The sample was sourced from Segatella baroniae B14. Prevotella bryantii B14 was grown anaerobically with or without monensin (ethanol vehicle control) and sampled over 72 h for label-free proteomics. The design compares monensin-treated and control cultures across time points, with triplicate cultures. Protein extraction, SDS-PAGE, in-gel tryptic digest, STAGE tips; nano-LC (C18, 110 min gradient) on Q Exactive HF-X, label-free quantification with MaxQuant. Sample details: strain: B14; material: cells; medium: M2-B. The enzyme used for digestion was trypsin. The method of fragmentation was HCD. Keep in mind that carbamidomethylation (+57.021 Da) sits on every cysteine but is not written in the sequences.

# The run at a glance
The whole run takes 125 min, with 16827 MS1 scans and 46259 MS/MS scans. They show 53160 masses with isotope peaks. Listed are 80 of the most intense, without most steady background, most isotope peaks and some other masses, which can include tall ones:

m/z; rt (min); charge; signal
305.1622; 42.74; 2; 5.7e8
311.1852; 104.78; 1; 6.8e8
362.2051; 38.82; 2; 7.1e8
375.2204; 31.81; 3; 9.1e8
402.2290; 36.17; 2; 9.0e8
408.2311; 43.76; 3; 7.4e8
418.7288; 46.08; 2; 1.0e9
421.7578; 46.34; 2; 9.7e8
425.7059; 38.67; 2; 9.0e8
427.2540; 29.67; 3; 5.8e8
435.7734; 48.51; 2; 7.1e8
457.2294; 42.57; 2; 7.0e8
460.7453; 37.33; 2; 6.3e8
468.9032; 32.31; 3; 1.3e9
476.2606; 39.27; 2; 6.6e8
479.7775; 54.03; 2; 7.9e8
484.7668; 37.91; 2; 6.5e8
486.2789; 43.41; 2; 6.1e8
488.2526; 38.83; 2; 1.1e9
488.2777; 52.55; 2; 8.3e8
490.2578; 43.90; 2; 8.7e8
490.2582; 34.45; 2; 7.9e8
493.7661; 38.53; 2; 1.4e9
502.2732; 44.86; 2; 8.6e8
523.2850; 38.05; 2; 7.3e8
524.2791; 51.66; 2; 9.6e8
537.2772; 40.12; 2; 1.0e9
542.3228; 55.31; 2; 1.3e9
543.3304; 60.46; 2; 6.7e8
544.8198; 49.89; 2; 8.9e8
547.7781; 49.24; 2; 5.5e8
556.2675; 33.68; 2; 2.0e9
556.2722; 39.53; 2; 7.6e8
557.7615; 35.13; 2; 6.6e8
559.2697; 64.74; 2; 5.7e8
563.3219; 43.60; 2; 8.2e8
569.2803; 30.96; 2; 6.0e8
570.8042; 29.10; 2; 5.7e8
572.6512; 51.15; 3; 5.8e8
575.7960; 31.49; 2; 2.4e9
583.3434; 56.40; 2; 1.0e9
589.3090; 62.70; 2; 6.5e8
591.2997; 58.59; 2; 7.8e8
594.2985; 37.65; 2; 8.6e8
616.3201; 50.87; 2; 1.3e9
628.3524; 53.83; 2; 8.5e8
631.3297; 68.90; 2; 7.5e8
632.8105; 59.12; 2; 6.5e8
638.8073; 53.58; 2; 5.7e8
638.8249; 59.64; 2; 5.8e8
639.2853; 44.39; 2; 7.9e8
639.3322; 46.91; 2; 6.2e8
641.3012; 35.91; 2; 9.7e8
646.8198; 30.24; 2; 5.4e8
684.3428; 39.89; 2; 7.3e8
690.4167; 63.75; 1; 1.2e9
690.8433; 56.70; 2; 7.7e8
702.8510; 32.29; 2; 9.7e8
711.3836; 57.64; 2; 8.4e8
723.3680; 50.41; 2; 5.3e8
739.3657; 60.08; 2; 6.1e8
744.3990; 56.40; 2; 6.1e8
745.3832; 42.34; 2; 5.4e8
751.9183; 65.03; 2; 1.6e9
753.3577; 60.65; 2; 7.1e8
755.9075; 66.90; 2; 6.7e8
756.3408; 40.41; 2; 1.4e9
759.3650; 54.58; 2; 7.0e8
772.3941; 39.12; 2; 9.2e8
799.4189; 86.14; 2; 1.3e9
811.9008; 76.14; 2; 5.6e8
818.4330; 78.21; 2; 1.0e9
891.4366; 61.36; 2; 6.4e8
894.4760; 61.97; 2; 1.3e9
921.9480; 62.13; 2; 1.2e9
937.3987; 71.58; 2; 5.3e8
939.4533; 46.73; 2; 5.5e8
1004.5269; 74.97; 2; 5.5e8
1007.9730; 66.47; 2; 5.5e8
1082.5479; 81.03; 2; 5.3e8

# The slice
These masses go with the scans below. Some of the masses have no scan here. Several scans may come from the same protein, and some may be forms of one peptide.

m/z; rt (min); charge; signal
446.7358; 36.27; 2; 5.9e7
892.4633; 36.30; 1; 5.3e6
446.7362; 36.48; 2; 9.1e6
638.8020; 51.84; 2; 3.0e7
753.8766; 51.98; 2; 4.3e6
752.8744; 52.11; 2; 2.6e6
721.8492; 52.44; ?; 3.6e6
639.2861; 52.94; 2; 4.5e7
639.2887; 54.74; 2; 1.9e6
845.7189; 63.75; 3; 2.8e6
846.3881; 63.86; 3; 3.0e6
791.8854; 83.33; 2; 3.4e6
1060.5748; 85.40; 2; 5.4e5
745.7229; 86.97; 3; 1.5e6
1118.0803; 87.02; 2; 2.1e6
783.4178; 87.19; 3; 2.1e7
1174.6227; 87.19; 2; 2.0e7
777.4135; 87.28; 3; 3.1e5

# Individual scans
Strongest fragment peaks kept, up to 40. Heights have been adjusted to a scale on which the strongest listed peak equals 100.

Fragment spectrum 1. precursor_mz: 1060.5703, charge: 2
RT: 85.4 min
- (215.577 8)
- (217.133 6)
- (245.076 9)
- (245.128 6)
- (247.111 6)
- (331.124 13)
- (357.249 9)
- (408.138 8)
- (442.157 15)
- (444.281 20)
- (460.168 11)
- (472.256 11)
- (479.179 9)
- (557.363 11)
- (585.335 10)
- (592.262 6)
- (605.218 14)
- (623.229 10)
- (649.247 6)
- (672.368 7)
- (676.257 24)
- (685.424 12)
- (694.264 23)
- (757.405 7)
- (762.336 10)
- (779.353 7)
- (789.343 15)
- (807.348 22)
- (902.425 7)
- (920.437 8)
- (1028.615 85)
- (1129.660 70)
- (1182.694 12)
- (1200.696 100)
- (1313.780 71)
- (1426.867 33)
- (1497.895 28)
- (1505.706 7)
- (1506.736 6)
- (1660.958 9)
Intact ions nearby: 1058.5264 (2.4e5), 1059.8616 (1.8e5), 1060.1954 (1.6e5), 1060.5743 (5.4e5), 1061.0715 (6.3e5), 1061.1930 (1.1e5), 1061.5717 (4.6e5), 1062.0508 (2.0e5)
Rank 1: SGADEYALLATPFVQISPIK 99%
From: TonB-dependent receptor (PBR_0283, D8DV04, Segatella baroniae)
Explained peaks: int(PF-CO) at 217.133, int(DE) at 245.076, int(PF) at 245.128, b4 at 331.124, y3 at 357.249, int(DEY) at 408.138, b5-H2O at 442.157, y4 at 444.281, b5 at 460.168, int(PFVQ) at 472.256, int(ADEY) at 479.179, y5 at 557.363, int(PFVQI) at 585.335, b6-H2O at 605.218, b6 at 623.229, int(PFVQIS) at 672.368, b7-H2O at 676.257, y6 at 685.424, b7 at 694.264, a8 at 779.353, b8-H2O at 789.343, b8 at 807.348, b9-H2O at 902.425, b9 at 920.437, y9 at 1028.615, y10 at 1129.660, y11-H2O at 1182.694, y11 at 1200.696, y12 at 1313.780, y13 at 1426.867, y14 at 1497.895, y15 at 1660.958

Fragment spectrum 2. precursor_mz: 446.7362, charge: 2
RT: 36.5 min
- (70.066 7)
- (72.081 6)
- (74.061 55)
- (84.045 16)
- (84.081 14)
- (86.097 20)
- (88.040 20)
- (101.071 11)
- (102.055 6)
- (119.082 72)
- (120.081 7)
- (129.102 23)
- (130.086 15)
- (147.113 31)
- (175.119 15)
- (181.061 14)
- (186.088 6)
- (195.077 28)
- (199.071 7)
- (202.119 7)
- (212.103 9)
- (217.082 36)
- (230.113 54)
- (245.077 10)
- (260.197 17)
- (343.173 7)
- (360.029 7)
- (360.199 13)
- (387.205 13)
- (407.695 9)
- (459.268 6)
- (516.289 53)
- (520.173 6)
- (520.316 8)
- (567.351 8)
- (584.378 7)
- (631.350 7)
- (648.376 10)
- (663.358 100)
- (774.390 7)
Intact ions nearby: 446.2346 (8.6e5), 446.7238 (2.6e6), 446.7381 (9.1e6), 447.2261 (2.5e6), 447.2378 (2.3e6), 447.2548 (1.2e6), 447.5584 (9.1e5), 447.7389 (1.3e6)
Rank 1: TQFGVNAR 99%
From: TonB-dependent receptor (PBR_0283, D8DV04, Segatella baroniae)
Explained peaks: immonium V at 72.081, a1 at 74.061, immonium Q-NH3 at 84.045, immonium Q at 101.071, immonium F at 120.081, y1 at 175.119, int(NA) at 186.088, a2 at 202.119, b2-H2O at 212.103, b2 at 230.113, y3-NH3 at 343.173, y3 at 360.199, y4 at 459.268, y5 at 516.289, y6 at 663.358, y7-NH3 at 774.390

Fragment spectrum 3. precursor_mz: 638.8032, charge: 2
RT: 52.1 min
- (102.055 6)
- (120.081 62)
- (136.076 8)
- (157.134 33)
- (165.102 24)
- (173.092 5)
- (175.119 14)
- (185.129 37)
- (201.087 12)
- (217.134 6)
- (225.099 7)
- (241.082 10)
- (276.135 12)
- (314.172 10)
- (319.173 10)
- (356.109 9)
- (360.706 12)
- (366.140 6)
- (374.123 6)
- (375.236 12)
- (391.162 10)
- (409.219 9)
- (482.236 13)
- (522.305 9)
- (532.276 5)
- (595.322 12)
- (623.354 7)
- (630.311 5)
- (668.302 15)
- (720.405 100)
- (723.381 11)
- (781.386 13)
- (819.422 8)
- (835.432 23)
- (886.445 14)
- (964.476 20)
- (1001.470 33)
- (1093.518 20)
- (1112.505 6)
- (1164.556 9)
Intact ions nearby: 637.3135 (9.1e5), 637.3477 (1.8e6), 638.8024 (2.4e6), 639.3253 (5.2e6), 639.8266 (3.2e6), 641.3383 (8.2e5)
Rank 1: FQDYQLYGSR 99%
From: TonB-dependent receptor (PBR_0283, D8DV04, Segatella baroniae)
Explained peaks: immonium F at 120.081, immonium Y at 136.076, y1 at 175.119, b2 at 276.135, y3 at 319.173, b3 at 391.162, y4 at 482.236, y5 at 595.322, y6 at 723.381, y7 at 886.445, y8 at 1001.470, y9-NH3 at 1112.505
Probable co-eluting peptide: LAEEDPTFTVR [z=2] - b2 at 185.129, b3 at 314.172, y3 at 375.236, y4 at 522.305, y5 at 623.354, y6 at 720.405, y7 at 835.432, y8 at 964.476, y9 at 1093.518, y10 at 1164.556

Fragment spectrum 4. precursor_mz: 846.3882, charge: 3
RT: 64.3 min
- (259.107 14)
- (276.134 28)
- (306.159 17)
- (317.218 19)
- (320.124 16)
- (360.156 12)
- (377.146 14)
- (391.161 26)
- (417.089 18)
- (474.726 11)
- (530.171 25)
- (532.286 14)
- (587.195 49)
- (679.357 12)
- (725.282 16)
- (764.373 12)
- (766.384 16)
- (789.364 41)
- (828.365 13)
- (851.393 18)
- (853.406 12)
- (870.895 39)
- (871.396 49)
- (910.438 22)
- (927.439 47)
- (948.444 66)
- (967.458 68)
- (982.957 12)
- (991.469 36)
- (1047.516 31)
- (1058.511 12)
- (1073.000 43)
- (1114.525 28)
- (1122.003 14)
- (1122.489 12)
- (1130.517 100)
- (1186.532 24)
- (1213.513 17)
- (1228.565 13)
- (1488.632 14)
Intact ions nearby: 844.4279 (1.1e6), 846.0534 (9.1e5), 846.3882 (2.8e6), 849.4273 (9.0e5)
Rank 1: FQDYQLYGSRDDVPSSIEEMR selected as M+2 99%
From: TonB-dependent receptor (PBR_0283, D8DV04, Segatella baroniae)
Explained peaks: b2-NH3 at 259.107, b2 at 276.134, y2 at 306.159, b3 at 391.161, y8²⁺ at 474.726, y14²⁺ at 789.364, y7 at 851.393, y15²⁺ at 870.895, y15²⁺ isotope at 871.396, y16²⁺ at 927.439, y8 at 948.444, y17-NH3²⁺ at 982.957, y17²⁺ at 991.469, y9 at 1047.516, y18²⁺ at 1073.000, y19-NH3²⁺ at 1122.003, y19²⁺ at 1130.517, b12 at 1488.632

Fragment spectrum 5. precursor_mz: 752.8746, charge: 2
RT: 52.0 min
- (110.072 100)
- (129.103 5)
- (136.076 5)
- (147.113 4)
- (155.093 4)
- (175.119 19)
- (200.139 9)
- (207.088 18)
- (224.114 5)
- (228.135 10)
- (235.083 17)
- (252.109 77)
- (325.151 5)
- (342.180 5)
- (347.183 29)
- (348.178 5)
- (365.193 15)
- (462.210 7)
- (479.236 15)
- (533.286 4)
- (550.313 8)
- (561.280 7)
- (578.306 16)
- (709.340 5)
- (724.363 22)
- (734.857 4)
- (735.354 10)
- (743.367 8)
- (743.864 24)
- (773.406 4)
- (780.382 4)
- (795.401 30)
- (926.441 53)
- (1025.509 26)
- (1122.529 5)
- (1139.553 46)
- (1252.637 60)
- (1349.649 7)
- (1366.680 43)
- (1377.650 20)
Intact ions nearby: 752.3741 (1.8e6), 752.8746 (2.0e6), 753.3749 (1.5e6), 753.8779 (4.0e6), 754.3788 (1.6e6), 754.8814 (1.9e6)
Rank 1: HNLNVMAGYTVER selected as M+1 99%
From: TonB-dependent receptor (PBR_0283, D8DV04, Segatella baroniae)
Explained peaks: immonium H at 110.072, immonium Y at 136.076, y1 at 175.119, int(NL-CO) at 200.139, a2 at 224.114, int(NL) at 228.135, b2-NH3 at 235.083, b2 at 252.109, int(NLN) at 342.180, b3-H2O at 347.183, b3 at 365.193, b4-NH3 at 462.210, b4 at 479.236, a5 at 550.313, b5-NH3 at 561.280, b5 at 578.306, b6 at 709.340, y6 at 724.363, precursor-H2O²⁺ at 743.367, precursor-NH3²⁺ at 743.864, b7 at 780.382, y7 at 795.401, y8 at 926.441, y9 at 1025.509, y10-NH3 at 1122.529, y10 at 1139.553, y11 at 1252.637, y12-NH3 at 1349.649, y12 at 1366.680

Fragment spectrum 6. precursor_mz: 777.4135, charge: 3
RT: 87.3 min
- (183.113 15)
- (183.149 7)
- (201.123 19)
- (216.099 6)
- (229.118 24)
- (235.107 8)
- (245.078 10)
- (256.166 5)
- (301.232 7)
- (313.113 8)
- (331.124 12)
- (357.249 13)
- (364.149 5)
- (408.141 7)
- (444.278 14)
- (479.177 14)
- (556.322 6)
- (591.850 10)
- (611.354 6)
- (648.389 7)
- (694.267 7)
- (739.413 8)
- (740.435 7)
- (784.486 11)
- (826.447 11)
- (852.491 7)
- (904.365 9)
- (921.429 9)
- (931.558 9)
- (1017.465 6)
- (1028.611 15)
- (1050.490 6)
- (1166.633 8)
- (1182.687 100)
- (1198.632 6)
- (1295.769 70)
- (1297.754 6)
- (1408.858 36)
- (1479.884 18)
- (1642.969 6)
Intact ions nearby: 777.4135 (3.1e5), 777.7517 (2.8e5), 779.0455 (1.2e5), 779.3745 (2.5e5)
Relative to scan 1, this peptide measures about 210.09 Da heavier. Recurring here: that scan's y3, y4 and y9.
Rank 1: LDSGADEYALLAT(-18.01)PFVQISPIK 90%
From: TonB-dependent receptor (PBR_0283, D8DV04, Segatella baroniae)
Explained peaks: a2 at 201.123, int(SGA) at 216.099, b2 at 229.118, int(YA) at 235.107, int(DE) at 245.078, int(DSGA) at 331.124, y3 at 357.249, int(EYA) at 364.149, int(DEY) at 408.141, y4 at 444.278, int(ADEY) at 479.177, y10²⁺ at 556.322, y11²⁺ at 591.850, y12²⁺ at 648.389, y7 at 784.486, b9-H2O at 904.365, y8 at 931.558, b10-H2O at 1017.465, y9 at 1028.611, y11 at 1182.687, y12 at 1295.769, y13 at 1408.858, y14 at 1479.884, y15 at 1642.969

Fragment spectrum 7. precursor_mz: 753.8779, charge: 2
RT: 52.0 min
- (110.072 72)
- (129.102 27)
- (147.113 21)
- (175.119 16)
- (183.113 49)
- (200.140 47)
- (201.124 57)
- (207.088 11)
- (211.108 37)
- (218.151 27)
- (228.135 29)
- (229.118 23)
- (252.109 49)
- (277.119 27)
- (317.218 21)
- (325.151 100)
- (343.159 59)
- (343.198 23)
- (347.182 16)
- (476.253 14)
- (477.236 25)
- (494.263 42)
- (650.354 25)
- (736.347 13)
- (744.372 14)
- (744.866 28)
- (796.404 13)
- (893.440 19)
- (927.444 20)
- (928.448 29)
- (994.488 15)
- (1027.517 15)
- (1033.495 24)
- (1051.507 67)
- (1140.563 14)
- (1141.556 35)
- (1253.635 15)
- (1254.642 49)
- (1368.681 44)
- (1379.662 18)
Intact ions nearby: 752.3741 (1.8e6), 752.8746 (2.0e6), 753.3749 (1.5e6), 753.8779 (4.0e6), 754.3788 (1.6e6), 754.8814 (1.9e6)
Rank 1: HNLNVMAGYTVER selected as M+3 30% or something unlisted 70%
From: TonB-dependent receptor (PBR_0283, D8DV04, Segatella baroniae), if the peptide is right
Explained peaks: immonium H at 110.072, y1 at 175.119, b2 at 252.109, b3-H2O at 347.182

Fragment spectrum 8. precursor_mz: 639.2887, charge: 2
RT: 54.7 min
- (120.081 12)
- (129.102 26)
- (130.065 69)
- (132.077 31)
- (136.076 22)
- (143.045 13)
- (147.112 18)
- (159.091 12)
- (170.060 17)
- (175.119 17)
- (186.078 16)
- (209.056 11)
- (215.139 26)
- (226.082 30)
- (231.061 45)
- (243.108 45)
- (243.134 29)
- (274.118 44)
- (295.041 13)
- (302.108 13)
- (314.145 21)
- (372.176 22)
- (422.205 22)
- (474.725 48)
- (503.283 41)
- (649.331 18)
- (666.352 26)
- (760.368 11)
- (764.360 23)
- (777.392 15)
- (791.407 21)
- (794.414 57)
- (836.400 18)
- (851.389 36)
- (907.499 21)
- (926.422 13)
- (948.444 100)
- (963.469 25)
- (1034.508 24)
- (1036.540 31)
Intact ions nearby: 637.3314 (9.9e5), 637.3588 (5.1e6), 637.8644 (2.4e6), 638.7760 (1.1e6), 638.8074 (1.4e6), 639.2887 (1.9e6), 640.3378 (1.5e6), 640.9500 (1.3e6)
Rank 1: DDVPSSIEEMR 99%
From: TonB-dependent receptor (PBR_0283, D8DV04, Segatella baroniae)
Explained peaks: y1 at 175.119, b2 at 231.061, int(IEE) at 372.176, y8²⁺ at 474.725, y6 at 764.360, y7 at 851.389, y8 at 948.444
Probable co-eluting peptide: NQAWQNIGSMK [z=2] - y1 at 147.112, b2 at 243.108, b3 at 314.145, y4 at 422.205, y6 at 649.331, y7 at 777.392, y8 at 963.469, y9 at 1034.508

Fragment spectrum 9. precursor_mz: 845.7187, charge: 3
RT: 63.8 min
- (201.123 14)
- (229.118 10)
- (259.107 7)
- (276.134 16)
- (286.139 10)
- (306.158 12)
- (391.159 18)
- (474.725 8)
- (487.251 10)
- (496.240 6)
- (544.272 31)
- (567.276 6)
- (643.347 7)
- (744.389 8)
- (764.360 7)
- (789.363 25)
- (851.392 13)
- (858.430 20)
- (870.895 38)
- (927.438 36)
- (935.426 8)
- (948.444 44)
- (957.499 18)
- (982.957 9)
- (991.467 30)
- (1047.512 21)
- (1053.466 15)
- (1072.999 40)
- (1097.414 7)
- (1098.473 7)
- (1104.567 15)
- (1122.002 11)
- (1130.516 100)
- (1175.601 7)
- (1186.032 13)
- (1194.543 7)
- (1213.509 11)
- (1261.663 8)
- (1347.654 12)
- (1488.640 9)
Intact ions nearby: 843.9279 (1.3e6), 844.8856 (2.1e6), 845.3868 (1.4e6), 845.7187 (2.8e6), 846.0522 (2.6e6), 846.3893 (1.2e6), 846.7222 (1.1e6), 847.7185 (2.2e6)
Compared with scan 8, this peptide measures about 1257.57 Da heavier. Shared peaks include that scan's y6, y7, y8 and y8²⁺. Moved by the same mass: that scan's b2 to 1488.640 (b12 here).
Rank 1: FQDYQLYGSRDDVPSSIEEMR 99%
From: TonB-dependent receptor (PBR_0283, D8DV04, Segatella baroniae)
Explained peaks: int(SI) at 201.123, b2-NH3 at 259.107, b2 at 276.134, y2 at 306.158, b3 at 391.159, y8²⁺ at 474.725, y6 at 764.360, y14²⁺ at 789.363, y7 at 851.392, y15²⁺ at 870.895, y16²⁺ at 927.438, y8 at 948.444, y17-NH3²⁺ at 982.957, y17²⁺ at 991.467, y9 at 1047.512, y18²⁺ at 1072.999, y19-NH3²⁺ at 1122.002, y19²⁺ at 1130.516, y20-NH3²⁺ at 1186.032, y20²⁺ at 1194.543, b12 at 1488.640
Probable co-eluting peptide: EVLGDAFVNTVGPDAGK [z=2] - b2 at 229.118, y5 at 487.251, y6 at 544.272, y8 at 744.389, y9 at 858.430, y10 at 957.499, y11 at 1104.567, y12 at 1175.601, y14 at 1347.654

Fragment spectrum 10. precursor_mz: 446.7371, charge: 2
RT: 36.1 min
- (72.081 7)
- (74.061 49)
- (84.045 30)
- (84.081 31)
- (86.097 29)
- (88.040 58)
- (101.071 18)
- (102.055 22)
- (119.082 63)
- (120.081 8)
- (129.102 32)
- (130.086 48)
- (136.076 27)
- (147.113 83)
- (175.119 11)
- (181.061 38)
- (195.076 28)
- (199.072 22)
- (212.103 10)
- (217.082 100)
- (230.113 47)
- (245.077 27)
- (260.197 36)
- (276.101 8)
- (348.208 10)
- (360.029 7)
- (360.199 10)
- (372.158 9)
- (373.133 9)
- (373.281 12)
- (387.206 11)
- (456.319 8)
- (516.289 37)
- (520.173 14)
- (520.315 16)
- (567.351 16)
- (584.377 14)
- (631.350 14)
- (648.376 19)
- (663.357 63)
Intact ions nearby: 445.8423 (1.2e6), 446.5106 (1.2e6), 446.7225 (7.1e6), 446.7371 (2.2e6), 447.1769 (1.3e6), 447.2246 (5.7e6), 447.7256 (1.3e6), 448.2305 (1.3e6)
Same precursor as scan 2 and at about the same time. Recurring here: that scan's b2, y1, y3, y5 and y6.
Rank 1: TQFGVNAR 99%
From: TonB-dependent receptor (PBR_0283, D8DV04, Segatella baroniae)
Explained peaks: immonium V at 72.081, a1 at 74.061, immonium Q-NH3 at 84.045, immonium Q at 101.071, immonium F at 120.081, y1 at 175.119, b2-H2O at 212.103, b2 at 230.113, y3 at 360.199, y5 at 516.289, y6 at 663.357
Probable co-eluting peptide: DEQM(+15.99)ILK [z=2] - y1 at 147.113, b2 at 245.077, y2 at 260.197, b3 at 373.133, y3 at 373.281, b4 at 520.173, y4 at 520.315, y5 at 648.376

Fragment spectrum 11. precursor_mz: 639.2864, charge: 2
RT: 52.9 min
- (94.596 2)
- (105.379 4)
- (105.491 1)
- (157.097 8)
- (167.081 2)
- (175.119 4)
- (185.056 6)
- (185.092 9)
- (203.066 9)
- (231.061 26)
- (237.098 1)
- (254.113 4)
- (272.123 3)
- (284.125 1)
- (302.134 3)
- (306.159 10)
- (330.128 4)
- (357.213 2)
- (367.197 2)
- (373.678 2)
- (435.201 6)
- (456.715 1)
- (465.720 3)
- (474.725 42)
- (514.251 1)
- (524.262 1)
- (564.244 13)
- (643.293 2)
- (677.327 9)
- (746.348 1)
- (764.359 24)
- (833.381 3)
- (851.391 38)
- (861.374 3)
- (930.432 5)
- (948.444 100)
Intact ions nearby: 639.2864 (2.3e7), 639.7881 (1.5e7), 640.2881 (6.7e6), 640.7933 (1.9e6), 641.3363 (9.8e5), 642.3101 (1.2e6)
The same precursor as scan 8, but 2 min earlier. Recurring here: that scan's b2, y1, y6, y7, y8 and y8²⁺.
Rank 1: DDVPSSIEEMR 99%
From: TonB-dependent receptor (PBR_0283, D8DV04, Segatella baroniae)
Explained peaks: int(PS-CO) at 157.097, int(PS-H2O) at 167.081, y1 at 175.119, int(PS) at 185.092, a2 at 203.066, b2 at 231.061, int(PSS-H2O) at 254.113, int(PSS) at 272.123, a3 at 302.134, y2 at 306.159, b3 at 330.128, y6-H2O²⁺ at 373.678, y3 at 435.201, y8-H2O²⁺ at 465.720, y8²⁺ at 474.725, int(PSSIE) at 514.251, y9²⁺ at 524.262, y4 at 564.244, int(PSSIEE) at 643.293, y5 at 677.327, y6-H2O at 746.348, y6 at 764.359, y7-H2O at 833.381, y7 at 851.391, y8-H2O at 930.432, y8 at 948.444

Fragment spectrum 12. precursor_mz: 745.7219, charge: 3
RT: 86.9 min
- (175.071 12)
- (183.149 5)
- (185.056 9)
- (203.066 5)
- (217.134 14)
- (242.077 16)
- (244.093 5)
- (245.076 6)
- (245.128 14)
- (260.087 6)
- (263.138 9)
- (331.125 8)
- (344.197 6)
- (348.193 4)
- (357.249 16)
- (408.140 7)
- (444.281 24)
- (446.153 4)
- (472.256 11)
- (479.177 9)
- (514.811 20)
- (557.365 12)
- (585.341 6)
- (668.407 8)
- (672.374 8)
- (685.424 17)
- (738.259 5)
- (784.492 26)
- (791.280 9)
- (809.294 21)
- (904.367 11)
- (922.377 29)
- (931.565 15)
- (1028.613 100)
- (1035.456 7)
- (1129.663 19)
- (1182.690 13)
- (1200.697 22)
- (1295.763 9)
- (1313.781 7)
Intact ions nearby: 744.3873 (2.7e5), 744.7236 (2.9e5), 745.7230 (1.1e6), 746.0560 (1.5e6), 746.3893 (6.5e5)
Relative to scan 1, the neutral mass is about 115.02 Da heavier. Recurring here: that scan's y3, y4, y5, y6, y9, y10, y11 and y12. Moved by the same mass: that scan's b4 to 446.153 (b5 here), b6 to 738.259 (b7 here), b7 to 809.294 (b8 here), b8 to 922.377 (b9 here), b9 to 1035.456 (b10 here).
Rank 1: DSGADEYALLATPFVQISPIK 99%
From: TonB-dependent receptor (PBR_0283, D8DV04, Segatella baroniae)
Explained peaks: a2 at 175.071, b2-H2O at 185.056, b2 at 203.066, int(PF-CO) at 217.134, b3-H2O at 242.077, int(GAD) at 244.093, int(DE) at 245.076, int(PF) at 245.128, b3 at 260.087, b4 at 331.125, int(PFV) at 344.197, int(YAL) at 348.193, y3 at 357.249, int(DEY) at 408.140, y4 at 444.281, b5 at 446.153, int(PFVQ) at 472.256, int(ADEY) at 479.177, y9²⁺ at 514.811, y5 at 557.365, int(PFVQI) at 585.341, int(PFVQIS) at 672.374, y6 at 685.424, b7 at 738.259, y7 at 784.492, b8-H2O at 791.280, b8 at 809.294, b9-H2O at 904.367, b9 at 922.377, y8 at 931.565, y9 at 1028.613, b10 at 1035.456, y10 at 1129.663, y11-H2O at 1182.690, y11 at 1200.697, y12-H2O at 1295.763, y12 at 1313.781

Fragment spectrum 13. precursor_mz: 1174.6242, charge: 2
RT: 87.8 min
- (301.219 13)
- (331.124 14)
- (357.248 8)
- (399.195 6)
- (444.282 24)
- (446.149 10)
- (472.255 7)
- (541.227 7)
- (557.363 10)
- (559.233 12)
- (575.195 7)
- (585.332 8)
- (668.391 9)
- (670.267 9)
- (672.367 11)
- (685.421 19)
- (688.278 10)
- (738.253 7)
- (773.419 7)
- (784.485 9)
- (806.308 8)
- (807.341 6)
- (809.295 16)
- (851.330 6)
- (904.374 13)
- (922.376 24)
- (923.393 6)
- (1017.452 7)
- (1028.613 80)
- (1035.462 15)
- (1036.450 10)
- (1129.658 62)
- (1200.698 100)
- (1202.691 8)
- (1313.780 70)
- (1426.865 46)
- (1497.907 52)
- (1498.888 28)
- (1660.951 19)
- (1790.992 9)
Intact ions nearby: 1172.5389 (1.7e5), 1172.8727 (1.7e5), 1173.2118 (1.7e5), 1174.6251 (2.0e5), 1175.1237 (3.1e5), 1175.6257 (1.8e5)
Relative to scan 6, this peptide measures about 18.02 Da heavier. Recurring here: that scan's y3, y4, y7 and y9. Moved by the same mass: that scan's y11 to 1200.698, y12 to 1313.780, y13 to 1426.865, y14 to 1497.907, y15 to 1660.951.
Rank 1: LDSGADEYALLATPFVQISPIK 99%
From: TonB-dependent receptor (PBR_0283, D8DV04, Segatella baroniae)
Explained peaks: int(DSGA) at 331.124, y3 at 357.248, y4 at 444.282, int(PFVQ) at 472.255, b6-H2O at 541.227, y5 at 557.363, b6 at 559.233, y6-NH3 at 668.391, b7-H2O at 670.267, int(PFVQIS) at 672.367, y6 at 685.421, b7 at 688.278, y7 at 784.485, b8 at 851.330, b9-H2O at 904.374, b9 at 922.376, b10-H2O at 1017.452, y9 at 1028.613, b10 at 1035.462, y10 at 1129.658, y11 at 1200.698, y12 at 1313.780, y13 at 1426.865, y14 at 1497.907, y15 at 1660.951

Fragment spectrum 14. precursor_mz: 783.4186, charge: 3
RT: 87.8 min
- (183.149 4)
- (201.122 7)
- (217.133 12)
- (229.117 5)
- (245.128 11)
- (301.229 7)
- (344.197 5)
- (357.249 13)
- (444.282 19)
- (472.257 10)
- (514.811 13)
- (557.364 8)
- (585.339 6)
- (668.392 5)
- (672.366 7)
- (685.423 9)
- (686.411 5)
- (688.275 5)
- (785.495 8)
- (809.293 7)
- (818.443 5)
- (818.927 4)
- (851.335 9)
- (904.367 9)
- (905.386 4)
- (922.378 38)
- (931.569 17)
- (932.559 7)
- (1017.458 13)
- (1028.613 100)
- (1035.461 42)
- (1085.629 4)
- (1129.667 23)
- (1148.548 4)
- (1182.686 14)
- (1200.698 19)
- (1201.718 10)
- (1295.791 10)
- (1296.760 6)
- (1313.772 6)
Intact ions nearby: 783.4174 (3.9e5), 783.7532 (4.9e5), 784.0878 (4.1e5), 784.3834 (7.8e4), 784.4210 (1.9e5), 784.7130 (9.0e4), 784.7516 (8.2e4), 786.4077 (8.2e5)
Same neutral mass as scan 13, at another charge and at about the same time. Recurring here: that scan's y3, y4, y5, y6, y9, y10, y11 and y12.
Rank 1: LDSGADEYALLATPFVQISPIK 99%
From: TonB-dependent receptor (PBR_0283, D8DV04, Segatella baroniae)
Explained peaks: a2 at 201.122, int(PF-CO) at 217.133, b2 at 229.117, int(PF) at 245.128, int(PFV) at 344.197, y3 at 357.249, y4 at 444.282, int(PFVQ) at 472.257, y9²⁺ at 514.811, y5 at 557.364, int(PFVQI) at 585.339, y6-NH3 at 668.392, int(PFVQIS) at 672.366, y6 at 685.423, b7 at 688.275, b8 at 851.335, b9-H2O at 904.367, b9 at 922.378, y8 at 931.569, b10-H2O at 1017.458, y9 at 1028.613, b10 at 1035.461, y10 at 1129.667, b11 at 1148.548, y11-H2O at 1182.686, y11 at 1200.698, y12-NH3 at 1296.760, y12 at 1313.772

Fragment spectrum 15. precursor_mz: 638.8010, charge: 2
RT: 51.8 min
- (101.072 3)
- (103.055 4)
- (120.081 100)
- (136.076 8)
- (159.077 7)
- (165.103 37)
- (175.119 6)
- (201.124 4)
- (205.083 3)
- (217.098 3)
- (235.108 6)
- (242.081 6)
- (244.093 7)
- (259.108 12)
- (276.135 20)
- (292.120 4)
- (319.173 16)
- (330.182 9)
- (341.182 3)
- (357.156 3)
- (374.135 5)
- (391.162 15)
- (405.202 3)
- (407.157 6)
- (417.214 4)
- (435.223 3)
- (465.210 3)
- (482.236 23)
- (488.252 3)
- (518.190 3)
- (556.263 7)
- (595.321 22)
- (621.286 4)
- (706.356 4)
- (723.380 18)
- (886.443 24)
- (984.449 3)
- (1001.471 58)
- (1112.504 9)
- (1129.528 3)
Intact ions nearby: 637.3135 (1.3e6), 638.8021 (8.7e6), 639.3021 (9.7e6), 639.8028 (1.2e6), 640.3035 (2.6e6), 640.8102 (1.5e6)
The same precursor as scan 3 and at about the same time. The peaks in common include scan 3's b3, y1, y3, y4, y5, y6, y7 and y8.
Rank 1: FQDYQLYGSR 99%
From: TonB-dependent receptor (PBR_0283, D8DV04, Segatella baroniae)
Explained peaks: immonium Q at 101.072, immonium F at 120.081, immonium Y at 136.076, y1 at 175.119, int(QD) at 244.093, b2-NH3 at 259.108, b2 at 276.135, y3 at 319.173, b3-NH3 at 374.135, b3 at 391.162, int(QDY) at 407.157, y4-NH3 at 465.210, y4 at 482.236, y9-H2O²⁺ at 556.263, y5 at 595.321, y6-NH3 at 706.356, y6 at 723.380, y7 at 886.443, y8-NH3 at 984.449, y8 at 1001.471, y9-NH3 at 1112.504, y9 at 1129.528

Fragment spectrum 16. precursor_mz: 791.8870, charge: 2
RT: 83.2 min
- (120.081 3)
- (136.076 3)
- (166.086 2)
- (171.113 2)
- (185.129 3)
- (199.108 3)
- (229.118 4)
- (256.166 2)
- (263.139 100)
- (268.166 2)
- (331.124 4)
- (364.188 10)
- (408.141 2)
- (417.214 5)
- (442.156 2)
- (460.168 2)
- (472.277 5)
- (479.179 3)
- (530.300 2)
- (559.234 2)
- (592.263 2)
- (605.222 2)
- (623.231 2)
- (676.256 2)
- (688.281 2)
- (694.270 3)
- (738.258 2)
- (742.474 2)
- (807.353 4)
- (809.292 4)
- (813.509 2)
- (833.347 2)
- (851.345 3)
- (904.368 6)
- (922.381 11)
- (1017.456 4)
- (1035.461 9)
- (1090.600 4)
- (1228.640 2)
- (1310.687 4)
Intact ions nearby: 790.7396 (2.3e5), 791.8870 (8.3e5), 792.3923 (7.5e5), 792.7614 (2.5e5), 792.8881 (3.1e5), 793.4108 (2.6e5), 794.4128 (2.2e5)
Against scan 13, the neutral mass is about 765.47 Da lighter. Shared peaks include that scan's b6, b7, b8, b9 and b10. Shifted by that mass: scan 13's y9 to 263.139 (y2 here), y10 to 364.188 (y3 here).
Rank 1: LDSGADEYALLATPF 99%
From: TonB-dependent receptor (PBR_0283, D8DV04, Segatella baroniae)
Explained peaks: immonium F at 120.081, immonium Y at 136.076, y1 at 166.086, int(TP-CO) at 171.113, int(AL) at 185.129, int(TP) at 199.108, b2 at 229.118, y2 at 263.139, int(DSGA) at 331.124, y3 at 364.188, int(DEY) at 408.141, y4-H2O at 417.214, int(ADEY) at 479.179, y5-H2O at 530.300, b6 at 559.234, b7 at 688.281, b8 at 851.345, b9-H2O at 904.368, b9 at 922.381, b10-H2O at 1017.456, b10 at 1035.461

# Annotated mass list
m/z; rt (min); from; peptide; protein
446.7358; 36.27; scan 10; TQFGVNAR; TonB-dependent receptor (D8DV04)
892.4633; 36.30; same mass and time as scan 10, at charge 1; TQFGVNAR; TonB-dependent receptor (D8DV04)
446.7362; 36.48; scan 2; TQFGVNAR; TonB-dependent receptor (D8DV04)
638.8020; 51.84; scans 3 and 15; FQDYQLYGSR; TonB-dependent receptor (D8DV04)
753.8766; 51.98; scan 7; HNLNVMAGYTVER selected as M+3 (only a guess); TonB-dependent receptor (D8DV04), if the peptide is right
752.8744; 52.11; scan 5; HNLNVMAGYTVER selected as M+1; TonB-dependent receptor (D8DV04)
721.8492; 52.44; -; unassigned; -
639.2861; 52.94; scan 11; DDVPSSIEEMR; TonB-dependent receptor (D8DV04)
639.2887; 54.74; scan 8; DDVPSSIEEMR; TonB-dependent receptor (D8DV04)
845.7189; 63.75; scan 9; FQDYQLYGSRDDVPSSIEEMR; TonB-dependent receptor (D8DV04)
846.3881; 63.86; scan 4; FQDYQLYGSRDDVPSSIEEMR selected as M+2; TonB-dependent receptor (D8DV04)
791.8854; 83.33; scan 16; LDSGADEYALLATPF; TonB-dependent receptor (D8DV04)
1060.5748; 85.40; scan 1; SGADEYALLATPFVQISPIK; TonB-dependent receptor (D8DV04)
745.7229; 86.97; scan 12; DSGADEYALLATPFVQISPIK; TonB-dependent receptor (D8DV04)
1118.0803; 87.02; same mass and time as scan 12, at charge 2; DSGADEYALLATPFVQISPIK; TonB-dependent receptor (D8DV04)
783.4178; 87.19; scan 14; LDSGADEYALLATPFVQISPIK; TonB-dependent receptor (D8DV04)
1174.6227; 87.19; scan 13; LDSGADEYALLATPFVQISPIK; TonB-dependent receptor (D8DV04)
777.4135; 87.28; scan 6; LDSGADEYALLAT(-18.01)PFVQISPIK; TonB-dependent receptor (D8DV04)

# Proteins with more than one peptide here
- Scans 1, 2, 3, 4, 5, 6, 8, 9, 10, 11, 12, 13, 14, 15 and 16: 9 peptides of TonB-dependent receptor (PBR_0283, D8DV04, Segatella baroniae). These scans cover residues 416-437, 443-450 and 500-533 of its 1168 residues. Scan 7 may belong here too.